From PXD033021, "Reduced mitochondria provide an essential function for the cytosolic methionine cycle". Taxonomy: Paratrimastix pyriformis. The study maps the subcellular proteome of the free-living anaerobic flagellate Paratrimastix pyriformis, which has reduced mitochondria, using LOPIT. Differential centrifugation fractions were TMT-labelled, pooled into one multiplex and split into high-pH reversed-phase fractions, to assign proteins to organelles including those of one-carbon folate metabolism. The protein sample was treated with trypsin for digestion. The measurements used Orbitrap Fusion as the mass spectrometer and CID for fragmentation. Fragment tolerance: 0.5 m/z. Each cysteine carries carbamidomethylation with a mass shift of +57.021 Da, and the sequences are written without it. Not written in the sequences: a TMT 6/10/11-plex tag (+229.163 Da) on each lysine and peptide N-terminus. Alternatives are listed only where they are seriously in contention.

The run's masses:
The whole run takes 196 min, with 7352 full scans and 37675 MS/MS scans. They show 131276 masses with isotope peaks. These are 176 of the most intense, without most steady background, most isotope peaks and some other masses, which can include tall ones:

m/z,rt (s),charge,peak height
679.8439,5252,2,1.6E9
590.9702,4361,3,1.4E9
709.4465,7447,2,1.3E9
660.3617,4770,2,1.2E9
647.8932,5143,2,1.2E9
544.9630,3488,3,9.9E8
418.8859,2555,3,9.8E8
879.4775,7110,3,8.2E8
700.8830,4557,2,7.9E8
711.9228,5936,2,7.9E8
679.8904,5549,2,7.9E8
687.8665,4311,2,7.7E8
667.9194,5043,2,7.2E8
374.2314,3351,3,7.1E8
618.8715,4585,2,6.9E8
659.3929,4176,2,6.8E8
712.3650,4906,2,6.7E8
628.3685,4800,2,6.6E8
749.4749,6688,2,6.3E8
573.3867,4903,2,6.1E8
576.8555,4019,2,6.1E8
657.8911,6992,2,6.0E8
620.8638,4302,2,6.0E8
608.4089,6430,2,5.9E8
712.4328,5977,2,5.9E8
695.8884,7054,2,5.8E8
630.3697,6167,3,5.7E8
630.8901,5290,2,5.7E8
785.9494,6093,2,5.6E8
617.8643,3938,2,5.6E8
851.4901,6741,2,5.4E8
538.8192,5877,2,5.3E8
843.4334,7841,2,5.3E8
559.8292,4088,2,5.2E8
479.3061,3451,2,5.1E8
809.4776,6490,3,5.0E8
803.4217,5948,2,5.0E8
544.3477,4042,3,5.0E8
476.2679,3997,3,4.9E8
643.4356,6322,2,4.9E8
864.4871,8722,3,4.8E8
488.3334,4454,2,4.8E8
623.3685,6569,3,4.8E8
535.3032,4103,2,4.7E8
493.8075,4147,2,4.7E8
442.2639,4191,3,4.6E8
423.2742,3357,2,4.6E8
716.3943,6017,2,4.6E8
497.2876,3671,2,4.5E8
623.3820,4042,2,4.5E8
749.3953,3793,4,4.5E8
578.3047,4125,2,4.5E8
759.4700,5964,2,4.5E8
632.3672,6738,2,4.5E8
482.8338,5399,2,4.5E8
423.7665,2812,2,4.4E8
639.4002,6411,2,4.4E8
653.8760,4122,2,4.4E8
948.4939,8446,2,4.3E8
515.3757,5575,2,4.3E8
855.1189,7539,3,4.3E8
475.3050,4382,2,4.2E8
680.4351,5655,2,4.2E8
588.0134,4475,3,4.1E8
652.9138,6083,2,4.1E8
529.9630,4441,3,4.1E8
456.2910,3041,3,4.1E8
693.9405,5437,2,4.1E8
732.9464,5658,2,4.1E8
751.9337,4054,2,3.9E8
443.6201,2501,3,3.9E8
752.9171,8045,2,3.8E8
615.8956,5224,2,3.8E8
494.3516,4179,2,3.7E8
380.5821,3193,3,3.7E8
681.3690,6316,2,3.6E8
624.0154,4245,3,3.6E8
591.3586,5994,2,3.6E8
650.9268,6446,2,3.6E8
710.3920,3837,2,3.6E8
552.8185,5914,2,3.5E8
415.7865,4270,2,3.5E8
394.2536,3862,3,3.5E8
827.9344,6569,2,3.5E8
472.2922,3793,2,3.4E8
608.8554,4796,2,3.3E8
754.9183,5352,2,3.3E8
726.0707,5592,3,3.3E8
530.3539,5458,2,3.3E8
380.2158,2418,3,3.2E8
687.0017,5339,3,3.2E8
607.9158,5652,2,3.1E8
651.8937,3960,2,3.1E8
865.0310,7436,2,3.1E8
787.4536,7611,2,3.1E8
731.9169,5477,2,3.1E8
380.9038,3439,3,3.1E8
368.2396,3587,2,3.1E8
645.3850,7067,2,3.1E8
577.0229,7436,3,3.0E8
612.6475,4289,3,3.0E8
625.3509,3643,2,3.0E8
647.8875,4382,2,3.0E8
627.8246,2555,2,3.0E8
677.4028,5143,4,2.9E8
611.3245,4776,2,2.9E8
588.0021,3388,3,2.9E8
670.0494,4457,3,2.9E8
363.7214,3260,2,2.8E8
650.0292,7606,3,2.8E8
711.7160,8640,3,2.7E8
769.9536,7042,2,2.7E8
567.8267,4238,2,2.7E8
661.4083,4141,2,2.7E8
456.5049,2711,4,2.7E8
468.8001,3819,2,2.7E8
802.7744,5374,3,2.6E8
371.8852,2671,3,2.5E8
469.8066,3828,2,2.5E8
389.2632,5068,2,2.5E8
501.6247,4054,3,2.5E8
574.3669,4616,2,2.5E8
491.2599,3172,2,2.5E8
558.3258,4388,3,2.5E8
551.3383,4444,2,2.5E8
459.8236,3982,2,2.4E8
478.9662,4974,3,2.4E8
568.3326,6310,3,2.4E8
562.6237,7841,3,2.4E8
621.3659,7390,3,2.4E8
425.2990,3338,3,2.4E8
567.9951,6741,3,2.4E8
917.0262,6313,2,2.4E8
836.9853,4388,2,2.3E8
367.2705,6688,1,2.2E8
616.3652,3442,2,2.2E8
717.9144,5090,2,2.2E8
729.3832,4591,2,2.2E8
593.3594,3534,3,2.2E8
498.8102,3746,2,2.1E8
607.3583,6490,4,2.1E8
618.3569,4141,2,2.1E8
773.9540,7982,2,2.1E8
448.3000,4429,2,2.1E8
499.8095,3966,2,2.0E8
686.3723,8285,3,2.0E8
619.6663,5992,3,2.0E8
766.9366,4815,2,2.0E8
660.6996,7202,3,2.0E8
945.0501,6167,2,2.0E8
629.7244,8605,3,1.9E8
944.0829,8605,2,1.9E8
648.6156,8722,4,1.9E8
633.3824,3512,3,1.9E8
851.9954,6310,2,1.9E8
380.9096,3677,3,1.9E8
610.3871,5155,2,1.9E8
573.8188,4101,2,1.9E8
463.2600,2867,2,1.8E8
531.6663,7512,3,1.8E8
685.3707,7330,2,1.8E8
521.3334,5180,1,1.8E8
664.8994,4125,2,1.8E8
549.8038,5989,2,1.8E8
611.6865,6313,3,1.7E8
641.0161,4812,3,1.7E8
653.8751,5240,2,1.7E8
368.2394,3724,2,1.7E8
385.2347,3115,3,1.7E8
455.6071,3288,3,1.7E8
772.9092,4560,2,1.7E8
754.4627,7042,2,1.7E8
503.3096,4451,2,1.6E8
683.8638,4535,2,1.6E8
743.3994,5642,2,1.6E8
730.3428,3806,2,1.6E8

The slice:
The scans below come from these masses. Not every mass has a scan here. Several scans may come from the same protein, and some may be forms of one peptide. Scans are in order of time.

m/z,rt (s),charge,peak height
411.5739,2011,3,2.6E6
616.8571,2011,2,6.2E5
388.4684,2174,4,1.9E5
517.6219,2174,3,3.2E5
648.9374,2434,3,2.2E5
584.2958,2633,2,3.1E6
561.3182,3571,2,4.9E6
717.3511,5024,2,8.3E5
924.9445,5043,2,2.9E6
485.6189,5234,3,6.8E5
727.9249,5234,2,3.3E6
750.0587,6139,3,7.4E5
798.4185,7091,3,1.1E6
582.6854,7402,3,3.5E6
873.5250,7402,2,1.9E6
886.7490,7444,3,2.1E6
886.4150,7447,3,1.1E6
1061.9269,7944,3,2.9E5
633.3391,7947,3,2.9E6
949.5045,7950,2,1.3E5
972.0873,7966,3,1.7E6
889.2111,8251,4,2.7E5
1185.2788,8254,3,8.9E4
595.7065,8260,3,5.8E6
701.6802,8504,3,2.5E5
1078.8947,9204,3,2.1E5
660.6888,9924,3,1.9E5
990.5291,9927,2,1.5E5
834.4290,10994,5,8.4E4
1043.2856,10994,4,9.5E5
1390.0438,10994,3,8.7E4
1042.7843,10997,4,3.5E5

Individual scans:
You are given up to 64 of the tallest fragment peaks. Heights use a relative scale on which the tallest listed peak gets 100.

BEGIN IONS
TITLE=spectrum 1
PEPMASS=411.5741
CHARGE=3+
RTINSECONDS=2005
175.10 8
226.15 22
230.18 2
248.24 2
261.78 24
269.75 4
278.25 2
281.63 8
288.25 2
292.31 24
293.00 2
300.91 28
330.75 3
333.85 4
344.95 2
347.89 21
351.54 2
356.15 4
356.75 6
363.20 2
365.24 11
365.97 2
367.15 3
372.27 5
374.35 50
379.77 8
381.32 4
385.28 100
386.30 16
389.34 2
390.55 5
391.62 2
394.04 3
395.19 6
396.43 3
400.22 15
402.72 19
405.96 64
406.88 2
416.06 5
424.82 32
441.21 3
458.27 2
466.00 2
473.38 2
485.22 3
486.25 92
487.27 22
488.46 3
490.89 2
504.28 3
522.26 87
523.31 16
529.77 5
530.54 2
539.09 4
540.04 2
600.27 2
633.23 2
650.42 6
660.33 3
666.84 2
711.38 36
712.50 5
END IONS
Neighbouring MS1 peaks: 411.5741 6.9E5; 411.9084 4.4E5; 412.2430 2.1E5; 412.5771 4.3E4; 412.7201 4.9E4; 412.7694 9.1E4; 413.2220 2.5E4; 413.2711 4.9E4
Peaks accounted for: 175.10 is y1, 288.25 is y2, 385.28 is y3, 522.26 is y4, 261.78 is y4++, 650.42 is y5, 374.35 is y6++, 372.27 is b2, 486.25 is b3, 292.31 is b4++, 711.38 is b5, 356.15 is b5++, 424.82 is b6++, 473.38 is b7++, 529.77 is b8++, 386.30 is y3 M+1, 487.27 is b3 M+1, 523.31 is y4 M+1, 712.50 is b5 M+1
Top candidate: AANPQHPLR - 99%
Protein: Auxin transport protein BIG (PAPYR_8637, A0ABQ8UET3)

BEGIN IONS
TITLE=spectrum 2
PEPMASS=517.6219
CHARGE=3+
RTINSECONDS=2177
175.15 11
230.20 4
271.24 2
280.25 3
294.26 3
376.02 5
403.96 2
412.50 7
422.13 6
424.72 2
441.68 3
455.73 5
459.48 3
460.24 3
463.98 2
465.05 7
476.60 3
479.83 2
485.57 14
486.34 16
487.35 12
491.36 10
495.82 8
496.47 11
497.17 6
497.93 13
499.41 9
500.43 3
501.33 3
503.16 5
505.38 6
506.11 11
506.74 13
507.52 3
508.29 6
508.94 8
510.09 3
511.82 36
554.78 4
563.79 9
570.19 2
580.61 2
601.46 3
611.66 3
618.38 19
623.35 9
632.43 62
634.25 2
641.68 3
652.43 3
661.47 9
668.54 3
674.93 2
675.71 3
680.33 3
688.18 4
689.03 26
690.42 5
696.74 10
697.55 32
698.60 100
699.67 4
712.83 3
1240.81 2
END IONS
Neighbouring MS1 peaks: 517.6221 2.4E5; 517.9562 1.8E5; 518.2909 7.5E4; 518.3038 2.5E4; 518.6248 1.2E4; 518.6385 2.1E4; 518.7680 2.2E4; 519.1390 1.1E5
Peaks accounted for: 175.15 is y1, 294.26 is b1++, 455.73 is b3++, 563.79 is b5++, 632.43 is b6++, 689.03 is b7++, 271.24 is y2-NH3, 623.35 is b6-H2O++ or y5-H2O, 511.82 is p-H2O+++
Top candidate: KYCESHIR - 95%
Protein: Auxin transport protein BIG (PAPYR_8637, A0ABQ8UET3)

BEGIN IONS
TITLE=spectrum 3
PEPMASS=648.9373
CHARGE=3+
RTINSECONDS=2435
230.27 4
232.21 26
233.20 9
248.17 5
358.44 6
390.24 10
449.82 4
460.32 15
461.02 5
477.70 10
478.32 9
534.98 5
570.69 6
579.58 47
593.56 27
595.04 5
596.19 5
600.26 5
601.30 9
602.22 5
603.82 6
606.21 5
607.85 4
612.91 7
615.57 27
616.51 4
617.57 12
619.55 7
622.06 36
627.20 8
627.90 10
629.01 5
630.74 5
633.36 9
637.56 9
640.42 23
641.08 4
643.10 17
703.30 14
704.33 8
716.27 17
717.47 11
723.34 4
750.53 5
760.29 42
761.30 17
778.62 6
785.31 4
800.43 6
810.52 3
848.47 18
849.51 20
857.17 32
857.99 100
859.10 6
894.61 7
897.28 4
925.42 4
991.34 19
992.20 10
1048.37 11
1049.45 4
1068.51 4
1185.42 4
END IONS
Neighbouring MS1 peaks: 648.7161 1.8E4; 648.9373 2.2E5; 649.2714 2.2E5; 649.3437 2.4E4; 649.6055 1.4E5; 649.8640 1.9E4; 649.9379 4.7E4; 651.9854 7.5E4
Peaks accounted for: 232.21 is y2, 606.21 is y5, 703.30 is y6, 760.29 is y7, 897.28 is y8, 477.70 is y9++, 615.57 is y11++, 390.24 is b1, 601.30 is b3, 716.27 is b4, 991.34 is b6, 1048.37 is b7, 1185.42 is b8, 593.56 is b8++, 622.06 is b9++, 857.17 is b13++, 848.47 is b13-H2O++, 643.10 is p-H2O+++, 704.33 is y6 M+1, 761.30 is y7 M+1, 992.20 is b6 M+1, 1049.45 is b7 M+1
Top candidate: CPNDCN[Deamidated]GHGPCVDGR - 98%
Protein: EGF-like domain-containing protein (PAPYR_5068, A0ABQ8UMT4)

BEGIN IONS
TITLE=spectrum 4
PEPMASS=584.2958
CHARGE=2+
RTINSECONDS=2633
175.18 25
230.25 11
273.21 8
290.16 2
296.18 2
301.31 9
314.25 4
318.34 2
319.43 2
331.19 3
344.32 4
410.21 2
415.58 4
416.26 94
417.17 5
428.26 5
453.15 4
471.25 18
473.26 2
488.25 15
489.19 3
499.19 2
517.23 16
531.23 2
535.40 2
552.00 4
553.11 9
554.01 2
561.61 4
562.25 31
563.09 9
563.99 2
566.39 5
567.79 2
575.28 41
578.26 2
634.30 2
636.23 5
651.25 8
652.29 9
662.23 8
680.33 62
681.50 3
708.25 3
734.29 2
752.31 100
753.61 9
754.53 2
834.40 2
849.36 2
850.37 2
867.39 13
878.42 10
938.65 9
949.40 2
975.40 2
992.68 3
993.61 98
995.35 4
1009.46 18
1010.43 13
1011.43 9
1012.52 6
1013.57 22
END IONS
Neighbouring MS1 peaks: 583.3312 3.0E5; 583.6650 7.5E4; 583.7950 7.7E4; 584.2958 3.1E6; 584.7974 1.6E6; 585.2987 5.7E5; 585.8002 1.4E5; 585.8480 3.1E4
Peaks accounted for: 175.18 is y1, 290.16 is y2, 488.25 is y4, 651.25 is y5, 752.31 is y6, 867.39 is y7, 301.31 is b1, 416.26 is b2, 517.23 is b3, 680.33 is b4, 878.42 is b6, 993.61 is b7, 471.25 is y4-NH3, 734.29 is y6-H2O, 849.36 is y7-H2O, 975.40 is b7-H2O, 575.28 is p-H2O++, 417.17 is b2 M+1, 681.50 is b4 M+1
Top candidate: ADTYPTDR - 99%
Protein: EGF-like domain-containing protein (PAPYR_5068, A0ABQ8UMT4)

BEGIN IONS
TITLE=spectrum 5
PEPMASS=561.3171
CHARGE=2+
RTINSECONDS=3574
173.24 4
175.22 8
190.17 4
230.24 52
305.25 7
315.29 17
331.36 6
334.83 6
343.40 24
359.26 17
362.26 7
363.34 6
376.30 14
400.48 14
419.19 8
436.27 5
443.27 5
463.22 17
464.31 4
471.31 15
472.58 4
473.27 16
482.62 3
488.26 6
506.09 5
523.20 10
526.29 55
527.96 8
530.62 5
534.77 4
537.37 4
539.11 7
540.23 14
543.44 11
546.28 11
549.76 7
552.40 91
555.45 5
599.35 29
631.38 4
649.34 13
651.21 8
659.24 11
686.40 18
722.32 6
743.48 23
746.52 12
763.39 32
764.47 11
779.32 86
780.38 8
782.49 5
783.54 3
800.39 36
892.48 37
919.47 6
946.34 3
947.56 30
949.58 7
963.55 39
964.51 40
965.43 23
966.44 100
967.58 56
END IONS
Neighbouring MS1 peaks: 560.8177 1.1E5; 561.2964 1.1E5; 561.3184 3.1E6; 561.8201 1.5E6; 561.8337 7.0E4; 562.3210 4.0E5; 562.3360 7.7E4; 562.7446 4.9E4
Peaks accounted for: 175.22 is y1, 436.27 is y4, 523.20 is y5, 651.21 is y6, 722.32 is y7, 779.32 is y8, 343.40 is b1, 400.48 is b2, 471.31 is b3, 599.35 is b4, 686.40 is b5, 743.48 is b6, 800.39 is b7, 947.56 is b8, 305.25 is y2-NH3, 419.19 is y4-NH3, 782.49 is b7-H2O, 315.29 is a1, 443.27 is a3, 919.47 is a8, 552.40 is p-H2O++, 780.38 is y8 M+1
Top candidate: LGAQSGGFR - 99%
Protein: Auxin transport protein BIG (PAPYR_8637, A0ABQ8UET3)

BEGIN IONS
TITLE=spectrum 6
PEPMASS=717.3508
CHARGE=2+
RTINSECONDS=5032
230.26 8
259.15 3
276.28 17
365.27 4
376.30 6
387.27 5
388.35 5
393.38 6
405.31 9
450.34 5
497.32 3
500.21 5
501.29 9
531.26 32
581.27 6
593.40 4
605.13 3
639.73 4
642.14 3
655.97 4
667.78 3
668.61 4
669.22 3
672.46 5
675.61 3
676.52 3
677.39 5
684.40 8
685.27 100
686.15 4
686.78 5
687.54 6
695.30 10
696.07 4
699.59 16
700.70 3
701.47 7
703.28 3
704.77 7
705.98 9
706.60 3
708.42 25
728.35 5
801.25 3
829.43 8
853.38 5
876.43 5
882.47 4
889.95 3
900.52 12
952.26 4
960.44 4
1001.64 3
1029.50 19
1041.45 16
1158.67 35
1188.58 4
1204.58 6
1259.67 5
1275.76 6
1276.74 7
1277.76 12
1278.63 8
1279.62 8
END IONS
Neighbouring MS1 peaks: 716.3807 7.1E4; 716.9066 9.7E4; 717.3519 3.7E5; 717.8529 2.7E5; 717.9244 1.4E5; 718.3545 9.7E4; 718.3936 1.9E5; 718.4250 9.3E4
Peaks accounted for: 276.28 is y2, 405.31 is y3, 853.38 is y7, 1041.45 is y9, 393.38 is b1, 450.34 is b2, 581.27 is b3, 728.35 is b4, 829.43 is b5, 900.52 is b6, 1029.50 is b7, 1158.67 is b8, 1259.67 is b9, 259.15 is y2-NH3, 387.27 is y3-H2O, 882.47 is b6-H2O, 365.27 is a1, 708.42 is p-H2O++
Top candidate: YGMFTAEETR - 99%
Protein: HECT-type E3 ubiquitin transferase (PAPYR_6785, A0ABQ8ULL0)

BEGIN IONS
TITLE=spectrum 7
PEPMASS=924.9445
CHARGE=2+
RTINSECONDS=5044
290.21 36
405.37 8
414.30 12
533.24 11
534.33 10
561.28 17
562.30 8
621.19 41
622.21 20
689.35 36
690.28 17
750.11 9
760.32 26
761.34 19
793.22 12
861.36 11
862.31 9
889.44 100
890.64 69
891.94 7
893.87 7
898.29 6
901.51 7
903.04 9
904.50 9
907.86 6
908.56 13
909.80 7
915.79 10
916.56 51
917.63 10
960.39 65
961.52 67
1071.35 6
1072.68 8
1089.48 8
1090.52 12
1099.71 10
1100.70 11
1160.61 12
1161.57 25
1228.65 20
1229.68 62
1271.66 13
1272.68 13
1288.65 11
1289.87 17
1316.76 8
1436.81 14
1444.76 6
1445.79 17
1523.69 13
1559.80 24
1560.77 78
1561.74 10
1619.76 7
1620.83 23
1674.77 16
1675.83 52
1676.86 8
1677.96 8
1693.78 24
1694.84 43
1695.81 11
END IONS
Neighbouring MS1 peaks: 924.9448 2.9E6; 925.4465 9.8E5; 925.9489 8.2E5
Peaks accounted for: 290.21 is y2, 621.19 is y5, 960.39 is y8, 1089.48 is y9, 1160.61 is y10, 1288.65 is y11, 414.30 is b2, 561.28 is b3, 689.35 is b4, 760.32 is b5, 889.44 is b6, 1099.71 is b8, 1228.65 is b9, 1444.76 is b11, 1559.80 is b12, 1674.77 is b13, 1071.35 is y9-H2O, 533.24 is a3, 861.36 is a6, 915.79 is p-H2O++, 562.30 is b3 M+1, 622.21 is y5 M+1, 690.28 is b4 M+1
Top candidate: PSFQAEPIESEDDR - 99%
Protein: Auxin transport protein BIG (PAPYR_8637, A0ABQ8UET3)

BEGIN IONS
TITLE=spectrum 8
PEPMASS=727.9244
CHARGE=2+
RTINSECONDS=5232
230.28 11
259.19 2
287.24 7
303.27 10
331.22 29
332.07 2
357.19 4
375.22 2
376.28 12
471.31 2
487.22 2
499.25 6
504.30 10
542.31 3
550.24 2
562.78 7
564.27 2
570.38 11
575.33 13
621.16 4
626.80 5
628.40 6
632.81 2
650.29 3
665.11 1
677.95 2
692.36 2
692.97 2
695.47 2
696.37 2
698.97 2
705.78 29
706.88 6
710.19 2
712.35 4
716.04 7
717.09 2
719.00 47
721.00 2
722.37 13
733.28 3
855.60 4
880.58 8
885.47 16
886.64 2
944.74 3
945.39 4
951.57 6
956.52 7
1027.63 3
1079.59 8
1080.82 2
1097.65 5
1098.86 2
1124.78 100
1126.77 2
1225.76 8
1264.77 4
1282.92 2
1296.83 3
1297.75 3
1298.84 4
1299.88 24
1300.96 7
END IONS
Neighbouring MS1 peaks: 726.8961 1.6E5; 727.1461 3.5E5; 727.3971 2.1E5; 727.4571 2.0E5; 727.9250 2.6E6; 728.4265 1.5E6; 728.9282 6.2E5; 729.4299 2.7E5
Peaks accounted for: 376.28 is y1, 504.30 is y2, 575.33 is y3, 722.37 is y4, 885.47 is y5, 956.52 is y6, 1027.63 is y7, 1124.78 is y8, 562.78 is y8++, 331.22 is b1, 499.25 is b3, 570.38 is b4, 733.28 is b5, 880.58 is b6, 951.57 is b7, 1079.59 is b8, 303.27 is a1, 471.31 is a3, 542.31 is a4, 719.00 is p-H2O++, 886.64 is y5 M+1
Top candidate: TPAAYFAQK - 99%
Protein: Auxin transport protein BIG (PAPYR_8637, A0ABQ8UET3)

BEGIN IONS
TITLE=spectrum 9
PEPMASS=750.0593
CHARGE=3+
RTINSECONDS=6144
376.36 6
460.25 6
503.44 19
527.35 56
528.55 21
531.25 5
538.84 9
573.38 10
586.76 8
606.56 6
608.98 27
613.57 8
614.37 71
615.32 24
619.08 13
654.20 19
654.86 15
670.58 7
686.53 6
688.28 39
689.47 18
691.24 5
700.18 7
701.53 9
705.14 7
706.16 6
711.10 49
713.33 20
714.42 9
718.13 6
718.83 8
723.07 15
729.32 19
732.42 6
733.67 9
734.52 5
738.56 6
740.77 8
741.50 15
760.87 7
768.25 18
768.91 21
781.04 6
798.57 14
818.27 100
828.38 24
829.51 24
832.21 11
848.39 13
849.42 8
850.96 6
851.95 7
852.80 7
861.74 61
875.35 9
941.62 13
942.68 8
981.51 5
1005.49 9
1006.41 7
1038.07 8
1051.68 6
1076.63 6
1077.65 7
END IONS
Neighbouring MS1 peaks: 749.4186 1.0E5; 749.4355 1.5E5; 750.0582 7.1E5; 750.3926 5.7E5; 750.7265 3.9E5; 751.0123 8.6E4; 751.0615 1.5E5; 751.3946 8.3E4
Peaks accounted for: 527.35 is y5, 614.37 is y6, 713.33 is y7, 828.38 is y8, 941.62 is y9, 586.76 is y11++, 732.42 is y14++, 781.04 is y15++, 688.28 is b4, 1005.49 is b7, 1076.63 is b8, 619.08 is b9++, 654.20 is b10++, 711.10 is b11++, 818.27 is b13++, 861.74 is b14++, 768.25 is b12++ or b5-NH3, 615.32 is y6 M+1, 689.47 is b4 M+1, 714.42 is y7 M+1, 942.68 is y9 M+1, 1006.41 is b7 M+1
Top candidate: TQTQPGYACAIDVSPAALR - 99%
Protein: EGF-like domain-containing protein (PAPYR_5068, A0ABQ8UMT4)

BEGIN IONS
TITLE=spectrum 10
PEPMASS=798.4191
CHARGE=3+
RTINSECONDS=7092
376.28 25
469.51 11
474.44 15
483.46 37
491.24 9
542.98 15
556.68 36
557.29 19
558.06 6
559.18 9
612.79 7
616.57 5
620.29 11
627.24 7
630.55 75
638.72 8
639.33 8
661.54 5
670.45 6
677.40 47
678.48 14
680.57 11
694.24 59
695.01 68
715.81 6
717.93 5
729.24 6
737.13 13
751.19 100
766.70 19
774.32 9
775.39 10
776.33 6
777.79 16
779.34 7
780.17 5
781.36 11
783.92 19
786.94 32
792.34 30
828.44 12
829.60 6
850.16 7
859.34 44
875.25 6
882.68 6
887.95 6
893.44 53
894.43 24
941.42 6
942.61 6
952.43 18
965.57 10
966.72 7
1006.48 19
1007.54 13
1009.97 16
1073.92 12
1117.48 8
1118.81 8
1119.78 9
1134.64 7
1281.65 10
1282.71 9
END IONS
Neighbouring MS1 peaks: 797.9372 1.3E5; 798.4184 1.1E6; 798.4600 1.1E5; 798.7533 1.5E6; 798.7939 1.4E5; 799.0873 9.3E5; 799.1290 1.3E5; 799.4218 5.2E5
Peaks accounted for: 376.28 is y1, 491.24 is y2, 620.29 is y3, 677.40 is y4, 792.34 is y5, 893.44 is y6, 1006.48 is y7, 1134.64 is y8, 1281.65 is y9, 882.68 is y13++, 828.44 is b6, 965.57 is b7, 483.46 is b7++, 557.29 is b8++, 630.55 is b9++, 694.24 is b10++, 751.19 is b11++, 859.34 is b13++, 887.95 is b14++, 952.43 is b15++, 1009.97 is b16++, 775.39 is y5-NH3, 774.32 is y5-H2O or y11-H2O++, 678.48 is y4 M+1, 776.33 is y5-NH3 M+1, 829.60 is b6 M+1, 894.43 is y6 M+1, 966.72 is b7 M+1, 1007.54 is y7 M+1, 1282.71 is y9 M+1
Top candidate: DTLAPTHFFQLTN[Deamidated]GEDK - 99%
Protein: Auxin transport protein BIG (PAPYR_8637, A0ABQ8UET3)

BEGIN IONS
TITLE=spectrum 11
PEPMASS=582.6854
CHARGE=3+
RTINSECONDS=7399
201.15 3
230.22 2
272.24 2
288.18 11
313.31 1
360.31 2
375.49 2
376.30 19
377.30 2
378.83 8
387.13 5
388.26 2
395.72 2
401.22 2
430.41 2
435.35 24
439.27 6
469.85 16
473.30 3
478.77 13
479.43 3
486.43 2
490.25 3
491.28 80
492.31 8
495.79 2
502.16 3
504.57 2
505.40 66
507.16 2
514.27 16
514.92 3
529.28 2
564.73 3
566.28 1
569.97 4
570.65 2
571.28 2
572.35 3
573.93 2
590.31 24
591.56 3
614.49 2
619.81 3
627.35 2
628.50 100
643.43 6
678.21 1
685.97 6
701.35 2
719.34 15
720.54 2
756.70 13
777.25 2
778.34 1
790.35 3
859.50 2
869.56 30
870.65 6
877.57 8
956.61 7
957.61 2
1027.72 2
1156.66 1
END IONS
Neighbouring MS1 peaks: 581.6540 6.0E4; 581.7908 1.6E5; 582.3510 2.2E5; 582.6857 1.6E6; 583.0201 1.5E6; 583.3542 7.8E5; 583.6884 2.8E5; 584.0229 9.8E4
Peaks accounted for: 376.30 is y1, 491.28 is y2, 590.31 is y3, 719.34 is y4, 790.35 is y5, 395.72 is y5++, 877.57 is y6, 439.27 is y6++, 643.43 is b4, 869.56 is b6, 435.35 is b6++, 956.61 is b7, 478.77 is b7++, 514.27 is b8++, 1156.66 is b9, 628.50 is b10++, 685.97 is b11++, 473.30 is y2-H2O, 572.35 is y3-H2O, 859.50 is y6-H2O, 469.85 is b7-H2O++, 505.40 is b8-H2O++, 569.97 is b9-H2O++, 377.30 is y1 M+1, 492.31 is y2 M+1, 720.54 is y4 M+1, 870.65 is b6 M+1, 957.61 is b7 M+1
Top candidate: TVVNLISAEVDK - 99%
Protein: Auxin transport protein BIG (PAPYR_8637, A0ABQ8UET3)

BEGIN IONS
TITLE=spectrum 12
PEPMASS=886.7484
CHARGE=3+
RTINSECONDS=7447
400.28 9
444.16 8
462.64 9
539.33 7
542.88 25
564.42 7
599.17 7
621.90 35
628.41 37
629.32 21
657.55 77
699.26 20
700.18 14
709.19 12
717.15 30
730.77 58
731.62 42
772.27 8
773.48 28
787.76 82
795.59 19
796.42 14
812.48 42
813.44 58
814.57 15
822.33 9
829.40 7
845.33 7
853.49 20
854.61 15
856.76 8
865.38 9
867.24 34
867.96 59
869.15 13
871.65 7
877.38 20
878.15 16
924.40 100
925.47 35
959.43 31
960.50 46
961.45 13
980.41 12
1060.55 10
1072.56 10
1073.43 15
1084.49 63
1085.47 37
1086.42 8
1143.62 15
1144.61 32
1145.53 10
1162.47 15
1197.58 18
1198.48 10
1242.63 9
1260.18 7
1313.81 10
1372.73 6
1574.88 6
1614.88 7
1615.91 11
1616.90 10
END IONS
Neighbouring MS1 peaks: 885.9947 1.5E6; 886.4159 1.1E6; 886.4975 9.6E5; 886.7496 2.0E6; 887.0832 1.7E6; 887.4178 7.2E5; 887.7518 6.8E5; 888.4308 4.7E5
Peaks accounted for: 539.33 is y4, 699.26 is y5, 924.40 is y7, 462.64 is y7++, 1084.49 is y8, 542.88 is y8++, 1197.58 is y9, 599.17 is y9++, 822.33 is y13++, 444.16 is b5++, 564.42 is b7++, 1242.63 is b8, 621.90 is b8++, 1313.81 is b9, 657.55 is b9++, 730.77 is b10++, 787.76 is b11++, 867.24 is b12++, 980.41 is b14++, 1162.47 is b17++, 877.38 is y14-H2O++, 925.47 is y7 M+1, 1085.47 is y8 M+1, 1198.48 is y9 M+1
Top candidate: HINYEQLDAFLCPQCGFCR as its M+1 isotope - 90% or HIN[Deamidated]YEQLDAFLCPQCGFCR - 5%
Either deamidation, or the instrument picked a heavier isotope.
Protein: Auxin transport protein BIG (PAPYR_8637, A0ABQ8UET3)

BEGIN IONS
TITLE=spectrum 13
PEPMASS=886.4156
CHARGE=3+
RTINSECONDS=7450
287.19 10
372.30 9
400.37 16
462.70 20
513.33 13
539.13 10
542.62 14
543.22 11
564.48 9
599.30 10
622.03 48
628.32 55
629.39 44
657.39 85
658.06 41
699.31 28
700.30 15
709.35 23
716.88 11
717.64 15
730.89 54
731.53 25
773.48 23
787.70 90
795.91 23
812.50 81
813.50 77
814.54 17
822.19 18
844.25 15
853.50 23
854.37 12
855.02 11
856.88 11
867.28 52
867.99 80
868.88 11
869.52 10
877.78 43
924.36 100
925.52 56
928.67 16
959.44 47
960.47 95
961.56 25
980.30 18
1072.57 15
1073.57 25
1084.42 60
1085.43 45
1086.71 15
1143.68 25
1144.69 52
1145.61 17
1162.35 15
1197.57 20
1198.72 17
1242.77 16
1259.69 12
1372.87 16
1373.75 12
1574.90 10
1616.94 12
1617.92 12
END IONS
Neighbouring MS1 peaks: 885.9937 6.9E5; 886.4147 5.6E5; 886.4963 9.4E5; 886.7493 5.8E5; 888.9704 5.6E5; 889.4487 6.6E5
Peaks accounted for: 539.13 is y4, 699.31 is y5, 924.36 is y7, 462.70 is y7++, 1084.42 is y8, 1197.57 is y9, 599.30 is y9++, 822.19 is y13++, 564.48 is b7++, 1242.77 is b8, 622.03 is b8++, 657.39 is b9++, 730.89 is b10++, 787.70 is b11++, 867.28 is b12++, 980.30 is b14++, 1162.35 is b17++, 869.52 is b5-NH3, 700.30 is y5 M+1, 925.52 is y7 M+1, 1085.43 is y8 M+1, 1198.72 is y9 M+1
Top candidate: HINYEQLDAFLCPQCGFCR - 99%
Protein: Auxin transport protein BIG (PAPYR_8637, A0ABQ8UET3)

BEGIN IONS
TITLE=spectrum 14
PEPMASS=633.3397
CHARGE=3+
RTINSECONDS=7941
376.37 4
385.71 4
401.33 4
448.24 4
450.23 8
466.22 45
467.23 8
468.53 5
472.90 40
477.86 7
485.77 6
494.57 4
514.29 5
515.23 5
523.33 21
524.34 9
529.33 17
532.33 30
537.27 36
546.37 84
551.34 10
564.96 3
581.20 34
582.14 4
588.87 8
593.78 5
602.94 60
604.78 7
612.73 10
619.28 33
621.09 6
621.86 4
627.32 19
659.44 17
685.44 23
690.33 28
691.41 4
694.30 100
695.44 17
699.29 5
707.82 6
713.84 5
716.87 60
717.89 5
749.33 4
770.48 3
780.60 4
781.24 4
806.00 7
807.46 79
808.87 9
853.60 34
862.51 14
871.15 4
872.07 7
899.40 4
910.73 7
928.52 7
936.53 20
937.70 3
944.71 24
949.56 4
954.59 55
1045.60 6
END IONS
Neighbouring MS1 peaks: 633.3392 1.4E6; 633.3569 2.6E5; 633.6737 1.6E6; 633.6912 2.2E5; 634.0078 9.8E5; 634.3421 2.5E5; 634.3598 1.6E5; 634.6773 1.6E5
Peaks accounted for: 466.22 is y3, 581.20 is y4, 694.30 is y5, 807.46 is y6, 944.71 is y7, 472.90 is y7++, 1045.60 is y8, 523.33 is y8++, 604.78 is y9++, 619.28 is b3, 690.33 is b4, 954.59 is b6, 477.86 is b6++, 546.37 is b7++, 602.94 is b8++, 659.44 is b9++, 716.87 is b10++, 862.51 is b12++, 448.24 is y3-H2O, 936.53 is b6-H2O, 537.27 is b7-H2O++, 853.60 is b5 or b12-H2O++, 627.32 is p-H2O+++, 467.23 is y3 M+1, 582.14 is y4 M+1, 691.41 is b4 M+1, 695.44 is y5 M+1, 937.70 is b6-H2O M+1
Top candidate: LFEAYTHLLDQYR - 99%
Protein: Auxin transport protein BIG (PAPYR_8637, A0ABQ8UET3)

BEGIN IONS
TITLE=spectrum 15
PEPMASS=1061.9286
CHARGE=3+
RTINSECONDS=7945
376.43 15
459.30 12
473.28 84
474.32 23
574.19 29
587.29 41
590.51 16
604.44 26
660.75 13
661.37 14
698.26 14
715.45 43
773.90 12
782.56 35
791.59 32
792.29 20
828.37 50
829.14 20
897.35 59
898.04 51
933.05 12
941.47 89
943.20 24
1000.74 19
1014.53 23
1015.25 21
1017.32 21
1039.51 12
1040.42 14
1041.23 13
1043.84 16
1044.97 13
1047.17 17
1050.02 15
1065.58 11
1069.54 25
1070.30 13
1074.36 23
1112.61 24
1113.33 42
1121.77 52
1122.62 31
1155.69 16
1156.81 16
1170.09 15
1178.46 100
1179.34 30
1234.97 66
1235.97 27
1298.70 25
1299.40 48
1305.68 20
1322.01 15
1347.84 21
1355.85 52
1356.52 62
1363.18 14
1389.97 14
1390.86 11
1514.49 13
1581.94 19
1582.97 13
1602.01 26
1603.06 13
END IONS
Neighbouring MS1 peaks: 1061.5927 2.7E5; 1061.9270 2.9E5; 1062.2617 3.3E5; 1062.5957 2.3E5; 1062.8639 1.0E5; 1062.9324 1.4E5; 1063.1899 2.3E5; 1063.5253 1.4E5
Peaks accounted for: 376.43 is y1, 473.28 is y2, 587.29 is y3, 715.45 is y4, 828.37 is y5, 941.47 is y6, 1155.69 is y8, 1602.01 is y12, 1305.68 is y19++, 1363.18 is y20++, 459.30 is b2, 574.19 is b3, 604.44 is b6++, 660.75 is b7++, 1581.94 is b10, 791.59 is b10++, 897.35 is b12++, 1014.53 is b14++, 1121.77 is b16++, 1178.46 is b17++, 1234.97 is b18++, 1298.70 is b19++, 1355.85 is b20++, 698.26 is y4-NH3, 1112.61 is b16-H2O++, 474.32 is y2 M+1, 1582.97 is b10 M+1, 1603.06 is y12 M+1
Top candidate: NDDKYLISSSPDSFTIILQNPK as its M+1 isotope - 99%
Protein: Auxin transport protein BIG (PAPYR_8637, A0ABQ8UET3)

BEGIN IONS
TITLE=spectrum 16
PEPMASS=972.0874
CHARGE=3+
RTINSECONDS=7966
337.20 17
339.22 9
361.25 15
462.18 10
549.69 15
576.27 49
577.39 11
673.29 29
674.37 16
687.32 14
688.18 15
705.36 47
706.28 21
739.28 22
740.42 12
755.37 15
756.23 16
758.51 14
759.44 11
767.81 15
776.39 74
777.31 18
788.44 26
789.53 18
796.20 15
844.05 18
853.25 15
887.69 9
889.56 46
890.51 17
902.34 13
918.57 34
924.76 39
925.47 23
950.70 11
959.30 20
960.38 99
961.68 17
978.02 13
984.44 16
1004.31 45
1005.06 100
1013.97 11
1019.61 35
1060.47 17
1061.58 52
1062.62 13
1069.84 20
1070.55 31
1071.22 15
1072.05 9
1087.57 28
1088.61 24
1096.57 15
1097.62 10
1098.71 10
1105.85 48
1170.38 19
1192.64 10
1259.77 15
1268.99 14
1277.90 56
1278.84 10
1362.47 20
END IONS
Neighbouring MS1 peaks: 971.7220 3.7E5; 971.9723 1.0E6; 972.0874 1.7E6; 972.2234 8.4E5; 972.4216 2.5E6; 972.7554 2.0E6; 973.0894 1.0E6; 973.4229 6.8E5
Peaks accounted for: 361.25 is y2, 462.18 is y3, 705.36 is y5, 776.39 is y6, 889.56 is y7, 960.38 is y8, 1061.58 is y9, 1192.64 is y10, 739.28 is b3, 796.20 is b4, 959.30 is b5, 1087.57 is b6, 978.02 is b14++, 1069.84 is b16++, 1105.85 is b17++, 1277.90 is b20++, 687.32 is y5-H2O, 918.57 is b13-H2O++, 1004.31 is b15-H2O++, 1096.57 is b17-H2O++, 576.27 is y4 or b2, 1170.38 is y20++ or b18++, 706.28 is y5 M+1, 740.42 is b3 M+1, 777.31 is y6 M+1, 890.51 is y7 M+1, 1062.62 is y9 M+1
Top candidate: CWYGYQGDDCSTMTALAENTWR - 99%
Protein: EGF-like domain-containing protein (PAPYR_5068, A0ABQ8UMT4)

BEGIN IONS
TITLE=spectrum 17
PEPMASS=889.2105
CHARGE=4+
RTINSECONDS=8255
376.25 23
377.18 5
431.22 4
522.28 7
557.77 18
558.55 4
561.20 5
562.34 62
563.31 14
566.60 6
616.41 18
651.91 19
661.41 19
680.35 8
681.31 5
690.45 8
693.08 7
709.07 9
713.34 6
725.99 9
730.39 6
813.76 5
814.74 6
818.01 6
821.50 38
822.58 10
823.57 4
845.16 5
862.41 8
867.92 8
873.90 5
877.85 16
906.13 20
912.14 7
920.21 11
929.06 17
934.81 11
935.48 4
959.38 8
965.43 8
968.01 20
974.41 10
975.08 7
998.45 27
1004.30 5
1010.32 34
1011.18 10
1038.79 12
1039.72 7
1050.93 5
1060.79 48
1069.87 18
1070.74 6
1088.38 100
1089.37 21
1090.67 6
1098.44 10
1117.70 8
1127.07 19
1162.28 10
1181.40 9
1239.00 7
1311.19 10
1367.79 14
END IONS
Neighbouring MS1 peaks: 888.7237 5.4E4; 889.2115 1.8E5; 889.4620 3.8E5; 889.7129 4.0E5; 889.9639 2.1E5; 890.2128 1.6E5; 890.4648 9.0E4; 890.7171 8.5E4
Peaks accounted for: 376.25 is y1, 562.34 is y2, 661.41 is y3, 821.50 is y4, 690.45 is y10++, 929.06 is y15++, 1098.44 is y19++, 1127.07 is y20++, 1162.28 is y21++, 616.41 is b10++, 651.91 is b11++, 709.07 is b13++, 1010.32 is b19++, 1038.79 is b20++, 1088.38 is b21++, 1181.40 is b23++, 1117.70 is y20-H2O++, 974.41 is b7 or b18++, 377.18 is y1 M+1, 563.31 is y2 M+1, 822.58 is y4 M+1
Top candidate: TEGLCALSAVAGGPPSHLAGVGEDGSLCVWK - 99%
Protein: Auxin transport protein BIG (PAPYR_8637, A0ABQ8UET3)

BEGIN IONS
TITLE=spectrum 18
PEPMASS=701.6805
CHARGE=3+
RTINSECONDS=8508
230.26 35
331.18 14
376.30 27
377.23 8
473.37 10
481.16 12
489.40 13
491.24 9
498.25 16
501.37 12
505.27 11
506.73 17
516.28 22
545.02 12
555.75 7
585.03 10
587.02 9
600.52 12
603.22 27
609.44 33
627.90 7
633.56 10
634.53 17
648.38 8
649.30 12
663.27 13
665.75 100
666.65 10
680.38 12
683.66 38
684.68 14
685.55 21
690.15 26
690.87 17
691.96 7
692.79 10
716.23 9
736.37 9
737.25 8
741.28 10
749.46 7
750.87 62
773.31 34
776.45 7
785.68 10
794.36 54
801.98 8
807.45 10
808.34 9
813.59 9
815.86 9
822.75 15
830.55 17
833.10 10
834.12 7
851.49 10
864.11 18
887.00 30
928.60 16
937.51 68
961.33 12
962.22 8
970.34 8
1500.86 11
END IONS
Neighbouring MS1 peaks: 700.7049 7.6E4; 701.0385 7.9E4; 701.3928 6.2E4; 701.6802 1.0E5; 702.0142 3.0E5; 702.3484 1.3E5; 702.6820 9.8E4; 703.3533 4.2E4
Peaks accounted for: 230.26 is y2, 331.18 is y3, 516.28 is y6, 603.22 is y7, 716.23 is y8, 773.31 is y9, 830.55 is b5, 961.33 is b6, 609.44 is b8++, 665.75 is b9++, 1500.86 is b11, 750.87 is b11++, 794.36 is b12++, 851.49 is b14++, 887.00 is b15++, 937.51 is b16++, 498.25 is y6-H2O, 685.55 is b10-H2O++, 785.68 is b12-H2O++, 928.60 is b16-H2O++, 962.22 is b6 M+1
Top candidate: DEQDLMQQLGISGGATPN - 90%
Protein: Auxin transport protein BIG (PAPYR_8637, A0ABQ8UET3)

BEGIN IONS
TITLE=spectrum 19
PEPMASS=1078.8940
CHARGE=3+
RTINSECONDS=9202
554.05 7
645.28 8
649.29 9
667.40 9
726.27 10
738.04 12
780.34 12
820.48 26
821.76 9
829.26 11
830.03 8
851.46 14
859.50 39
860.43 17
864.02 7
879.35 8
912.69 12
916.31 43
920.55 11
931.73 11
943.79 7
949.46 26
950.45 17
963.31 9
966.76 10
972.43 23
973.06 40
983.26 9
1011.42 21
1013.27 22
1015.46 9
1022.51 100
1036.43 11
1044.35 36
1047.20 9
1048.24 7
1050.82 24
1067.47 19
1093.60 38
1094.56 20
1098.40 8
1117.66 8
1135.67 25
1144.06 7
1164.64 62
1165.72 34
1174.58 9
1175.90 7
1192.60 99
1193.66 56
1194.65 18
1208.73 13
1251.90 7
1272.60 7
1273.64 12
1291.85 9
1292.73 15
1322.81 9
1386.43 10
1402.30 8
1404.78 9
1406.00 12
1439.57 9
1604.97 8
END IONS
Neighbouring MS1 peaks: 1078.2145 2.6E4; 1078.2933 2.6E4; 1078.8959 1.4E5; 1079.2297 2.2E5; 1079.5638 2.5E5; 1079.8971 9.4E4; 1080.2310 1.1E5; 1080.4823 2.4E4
Peaks accounted for: 820.48 is y8, 949.46 is y9, 1135.67 is y10, 1192.60 is y11, 1404.78 is y13, 1036.43 is y19++, 645.28 is b4, 1093.60 is b8, 1164.64 is b9, 1604.97 is b13, 859.50 is b14++, 916.31 is b15++, 972.43 is b16++, 1022.51 is b17++, 1050.82 is b18++, 1117.66 is y10-H2O, 1174.58 is y11-H2O, 1273.64 is y12-H2O, 1013.27 is b17-H2O++, 1386.43 is b24-H2O++, 950.45 is y9 M+1, 1094.56 is b8 M+1, 1165.72 is b9 M+1, 1193.66 is y11 M+1
Top candidate: CPGTALTYAPSQQLLLVGWEN[Deamidated]GTTSALR - 55%
Protein: Auxin transport protein BIG (PAPYR_8637, A0ABQ8UET3), if the peptide is right

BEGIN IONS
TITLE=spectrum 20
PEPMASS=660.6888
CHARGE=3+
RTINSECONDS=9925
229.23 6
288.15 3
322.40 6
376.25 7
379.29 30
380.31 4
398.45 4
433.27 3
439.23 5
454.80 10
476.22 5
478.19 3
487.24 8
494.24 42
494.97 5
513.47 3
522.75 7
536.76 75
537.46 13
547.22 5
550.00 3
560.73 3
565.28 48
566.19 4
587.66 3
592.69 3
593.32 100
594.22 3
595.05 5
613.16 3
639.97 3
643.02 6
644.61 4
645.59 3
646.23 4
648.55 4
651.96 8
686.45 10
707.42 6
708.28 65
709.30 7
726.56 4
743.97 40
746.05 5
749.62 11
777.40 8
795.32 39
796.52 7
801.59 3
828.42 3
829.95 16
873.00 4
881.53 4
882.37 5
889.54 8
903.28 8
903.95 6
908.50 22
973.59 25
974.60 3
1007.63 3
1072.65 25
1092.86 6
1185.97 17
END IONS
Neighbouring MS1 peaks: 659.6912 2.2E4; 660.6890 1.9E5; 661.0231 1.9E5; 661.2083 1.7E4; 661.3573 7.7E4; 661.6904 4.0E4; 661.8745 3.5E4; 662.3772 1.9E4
Peaks accounted for: 379.29 is y3, 494.24 is y4, 565.28 is y5, 795.32 is y7, 908.50 is y8, 454.80 is y8++, 1007.63 is y9, 686.45 is b4, 973.59 is b7, 1072.65 is b8, 536.76 is b8++, 593.32 is b9++, 708.28 is b11++, 743.97 is b12++, 829.95 is b14++, 476.22 is y4-H2O, 777.40 is y7-H2O, 380.31 is y3 M+1, 566.19 is y5 M+1, 796.52 is y7 M+1, 974.60 is b7 M+1
Top candidate: LLMVDGDVLMVADGFR - 99%
Protein: Auxin transport protein BIG (PAPYR_8637, A0ABQ8UET3)

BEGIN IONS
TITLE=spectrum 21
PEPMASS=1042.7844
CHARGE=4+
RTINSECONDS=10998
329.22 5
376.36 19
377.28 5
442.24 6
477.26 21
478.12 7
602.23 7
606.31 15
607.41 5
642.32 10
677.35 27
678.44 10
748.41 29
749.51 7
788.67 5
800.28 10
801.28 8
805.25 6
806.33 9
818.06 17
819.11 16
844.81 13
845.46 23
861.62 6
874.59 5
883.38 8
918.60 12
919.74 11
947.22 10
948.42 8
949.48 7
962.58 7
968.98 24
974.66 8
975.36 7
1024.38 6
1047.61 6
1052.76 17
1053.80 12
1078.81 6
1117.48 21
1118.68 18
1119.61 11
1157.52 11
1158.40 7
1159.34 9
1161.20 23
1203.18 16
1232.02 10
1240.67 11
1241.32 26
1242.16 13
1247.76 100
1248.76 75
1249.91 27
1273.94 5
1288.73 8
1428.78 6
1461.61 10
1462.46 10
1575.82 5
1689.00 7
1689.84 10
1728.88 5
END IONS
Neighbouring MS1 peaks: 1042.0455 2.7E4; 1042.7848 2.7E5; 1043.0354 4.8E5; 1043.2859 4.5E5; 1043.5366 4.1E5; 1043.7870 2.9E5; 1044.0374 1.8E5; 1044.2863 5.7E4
Peaks accounted for: 376.36 is y1, 477.26 is y2, 606.31 is y3, 677.35 is y4, 748.41 is y5, 861.62 is y6, 1052.76 is y18++, 1117.48 is y19++, 1240.67 is y21++, 1461.61 is y25++, 642.32 is b4, 918.60 is b6, 1047.61 is b7, 1247.76 is b9, 1575.82 is b12, 1689.00 is b13, 377.28 is y1 M+1, 478.12 is y2 M+1, 607.41 is y3 M+1, 678.44 is y4 M+1, 749.51 is y5 M+1, 1248.76 is b9 M+1
Top candidate: LEGLYLEAEPCAICSEPEIPFDVASLSSIAAETK - 99%
Protein: Auxin transport protein BIG (PAPYR_8637, A0ABQ8UET3)

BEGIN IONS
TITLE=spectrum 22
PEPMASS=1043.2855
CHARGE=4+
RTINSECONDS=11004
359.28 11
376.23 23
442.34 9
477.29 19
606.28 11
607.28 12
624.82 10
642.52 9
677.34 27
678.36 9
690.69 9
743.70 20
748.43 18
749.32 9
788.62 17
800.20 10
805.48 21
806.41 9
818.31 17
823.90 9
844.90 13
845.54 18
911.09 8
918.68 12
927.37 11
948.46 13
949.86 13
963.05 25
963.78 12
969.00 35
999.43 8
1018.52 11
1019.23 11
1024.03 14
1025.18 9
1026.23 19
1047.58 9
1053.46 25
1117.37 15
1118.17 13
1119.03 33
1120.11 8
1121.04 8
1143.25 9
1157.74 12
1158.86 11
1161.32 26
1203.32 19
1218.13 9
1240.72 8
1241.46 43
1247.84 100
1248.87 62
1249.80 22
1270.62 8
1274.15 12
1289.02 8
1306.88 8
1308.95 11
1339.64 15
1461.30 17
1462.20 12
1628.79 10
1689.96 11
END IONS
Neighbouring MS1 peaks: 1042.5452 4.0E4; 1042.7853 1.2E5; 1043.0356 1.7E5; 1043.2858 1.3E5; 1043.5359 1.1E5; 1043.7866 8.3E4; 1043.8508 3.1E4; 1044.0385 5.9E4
Peaks accounted for: 376.23 is y1, 477.29 is y2, 606.28 is y3, 677.34 is y4, 748.43 is y5, 948.46 is y7, 1117.37 is y19++, 1240.72 is y21++, 1461.30 is y25++, 642.52 is b4, 805.48 is b5, 1047.58 is b7, 1247.84 is b9, 359.28 is y1-NH3, 1018.52 is y8-NH3, 678.36 is y4 M+1, 749.32 is y5 M+1, 806.41 is b5 M+1, 1248.87 is b9 M+1
Top candidate: LEGLYLEAEPCAICSEPEIPFDVASLSSIAAETK as its M+2 isotope - 90%
Protein: Auxin transport protein BIG (PAPYR_8637, A0ABQ8UET3)

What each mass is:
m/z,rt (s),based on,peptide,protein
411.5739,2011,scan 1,AANPQHPLR,Auxin transport protein BIG (A0ABQ8UET3)
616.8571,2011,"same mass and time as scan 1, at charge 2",AANPQHPLR,Auxin transport protein BIG (A0ABQ8UET3)
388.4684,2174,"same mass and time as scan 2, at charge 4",KYCESHIR,Auxin transport protein BIG (A0ABQ8UET3)
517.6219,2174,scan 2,KYCESHIR,Auxin transport protein BIG (A0ABQ8UET3)
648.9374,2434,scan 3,CPNDCN[Deamidated]GHGPCVDGR,EGF-like domain-containing protein (A0ABQ8UMT4)
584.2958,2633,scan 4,ADTYPTDR,EGF-like domain-containing protein (A0ABQ8UMT4)
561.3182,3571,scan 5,LGAQSGGFR,Auxin transport protein BIG (A0ABQ8UET3)
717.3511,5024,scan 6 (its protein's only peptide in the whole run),YGMFTAEETR,HECT-type E3 ubiquitin transferase (A0ABQ8ULL0) (rests on one peptide)
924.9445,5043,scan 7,PSFQAEPIESEDDR,Auxin transport protein BIG (A0ABQ8UET3)
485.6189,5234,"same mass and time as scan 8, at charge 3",TPAAYFAQK,Auxin transport protein BIG (A0ABQ8UET3)
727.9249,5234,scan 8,TPAAYFAQK,Auxin transport protein BIG (A0ABQ8UET3)
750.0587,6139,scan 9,TQTQPGYACAIDVSPAALR,EGF-like domain-containing protein (A0ABQ8UMT4)
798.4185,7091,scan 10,DTLAPTHFFQLTN[Deamidated]GEDK,Auxin transport protein BIG (A0ABQ8UET3)
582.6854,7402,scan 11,TVVNLISAEVDK,Auxin transport protein BIG (A0ABQ8UET3)
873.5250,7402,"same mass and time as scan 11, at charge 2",TVVNLISAEVDK,Auxin transport protein BIG (A0ABQ8UET3)
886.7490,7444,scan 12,HINYEQLDAFLCPQCGFCR as its M+1 isotope,Auxin transport protein BIG (A0ABQ8UET3)
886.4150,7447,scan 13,HINYEQLDAFLCPQCGFCR,Auxin transport protein BIG (A0ABQ8UET3)
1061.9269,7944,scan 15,NDDKYLISSSPDSFTIILQNPK as its M+1 isotope,Auxin transport protein BIG (A0ABQ8UET3)
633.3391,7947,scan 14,LFEAYTHLLDQYR,Auxin transport protein BIG (A0ABQ8UET3)
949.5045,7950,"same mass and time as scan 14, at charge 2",LFEAYTHLLDQYR,Auxin transport protein BIG (A0ABQ8UET3)
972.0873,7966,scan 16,CWYGYQGDDCSTMTALAENTWR,EGF-like domain-containing protein (A0ABQ8UMT4)
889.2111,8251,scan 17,TEGLCALSAVAGGPPSHLAGVGEDGSLCVWK,Auxin transport protein BIG (A0ABQ8UET3)
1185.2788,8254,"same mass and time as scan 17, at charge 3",TEGLCALSAVAGGPPSHLAGVGEDGSLCVWK,Auxin transport protein BIG (A0ABQ8UET3)
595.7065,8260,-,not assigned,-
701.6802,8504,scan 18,DEQDLMQQLGISGGATPN,Auxin transport protein BIG (A0ABQ8UET3)
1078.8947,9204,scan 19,CPGTALTYAPSQQLLLVGWEN[Deamidated]GTTSALR (uncertain),"Auxin transport protein BIG (A0ABQ8UET3), if the peptide is right"
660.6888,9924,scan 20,LLMVDGDVLMVADGFR,Auxin transport protein BIG (A0ABQ8UET3)
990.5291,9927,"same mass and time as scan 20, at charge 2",LLMVDGDVLMVADGFR,Auxin transport protein BIG (A0ABQ8UET3)
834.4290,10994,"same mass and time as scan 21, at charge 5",LEGLYLEAEPCAICSEPEIPFDVASLSSIAAETK,Auxin transport protein BIG (A0ABQ8UET3)
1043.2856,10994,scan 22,LEGLYLEAEPCAICSEPEIPFDVASLSSIAAETK as its M+2 isotope,Auxin transport protein BIG (A0ABQ8UET3)
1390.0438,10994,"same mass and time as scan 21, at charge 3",LEGLYLEAEPCAICSEPEIPFDVASLSSIAAETK,Auxin transport protein BIG (A0ABQ8UET3)
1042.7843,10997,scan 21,LEGLYLEAEPCAICSEPEIPFDVASLSSIAAETK,Auxin transport protein BIG (A0ABQ8UET3)

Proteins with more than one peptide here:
- Scans 1, 2, 5, 7, 8, 10, 11, 12, 13, 14, 15, 17, 18, 20, 21 and 22: 14 peptides of Auxin transport protein BIG (PAPYR_8637, A0ABQ8UET3). These scans cover residues 14-26, 148-163, 293-309, 475-505, 657-678, 878-886, 994-1002, 1535-1543, 1574-1581, 1778-1811, 1934-1952, 1964-1977, 2020-2037 and 2496-2507 of its 2710 residues. Scan 19 may belong here too.
- Scans 3, 4, 9 and 16: 4 peptides of EGF-like domain-containing protein (PAPYR_5068, A0ABQ8UMT4). These scans cover residues 185-206, 266-284, 502-509 and 704-718 of its 852 residues.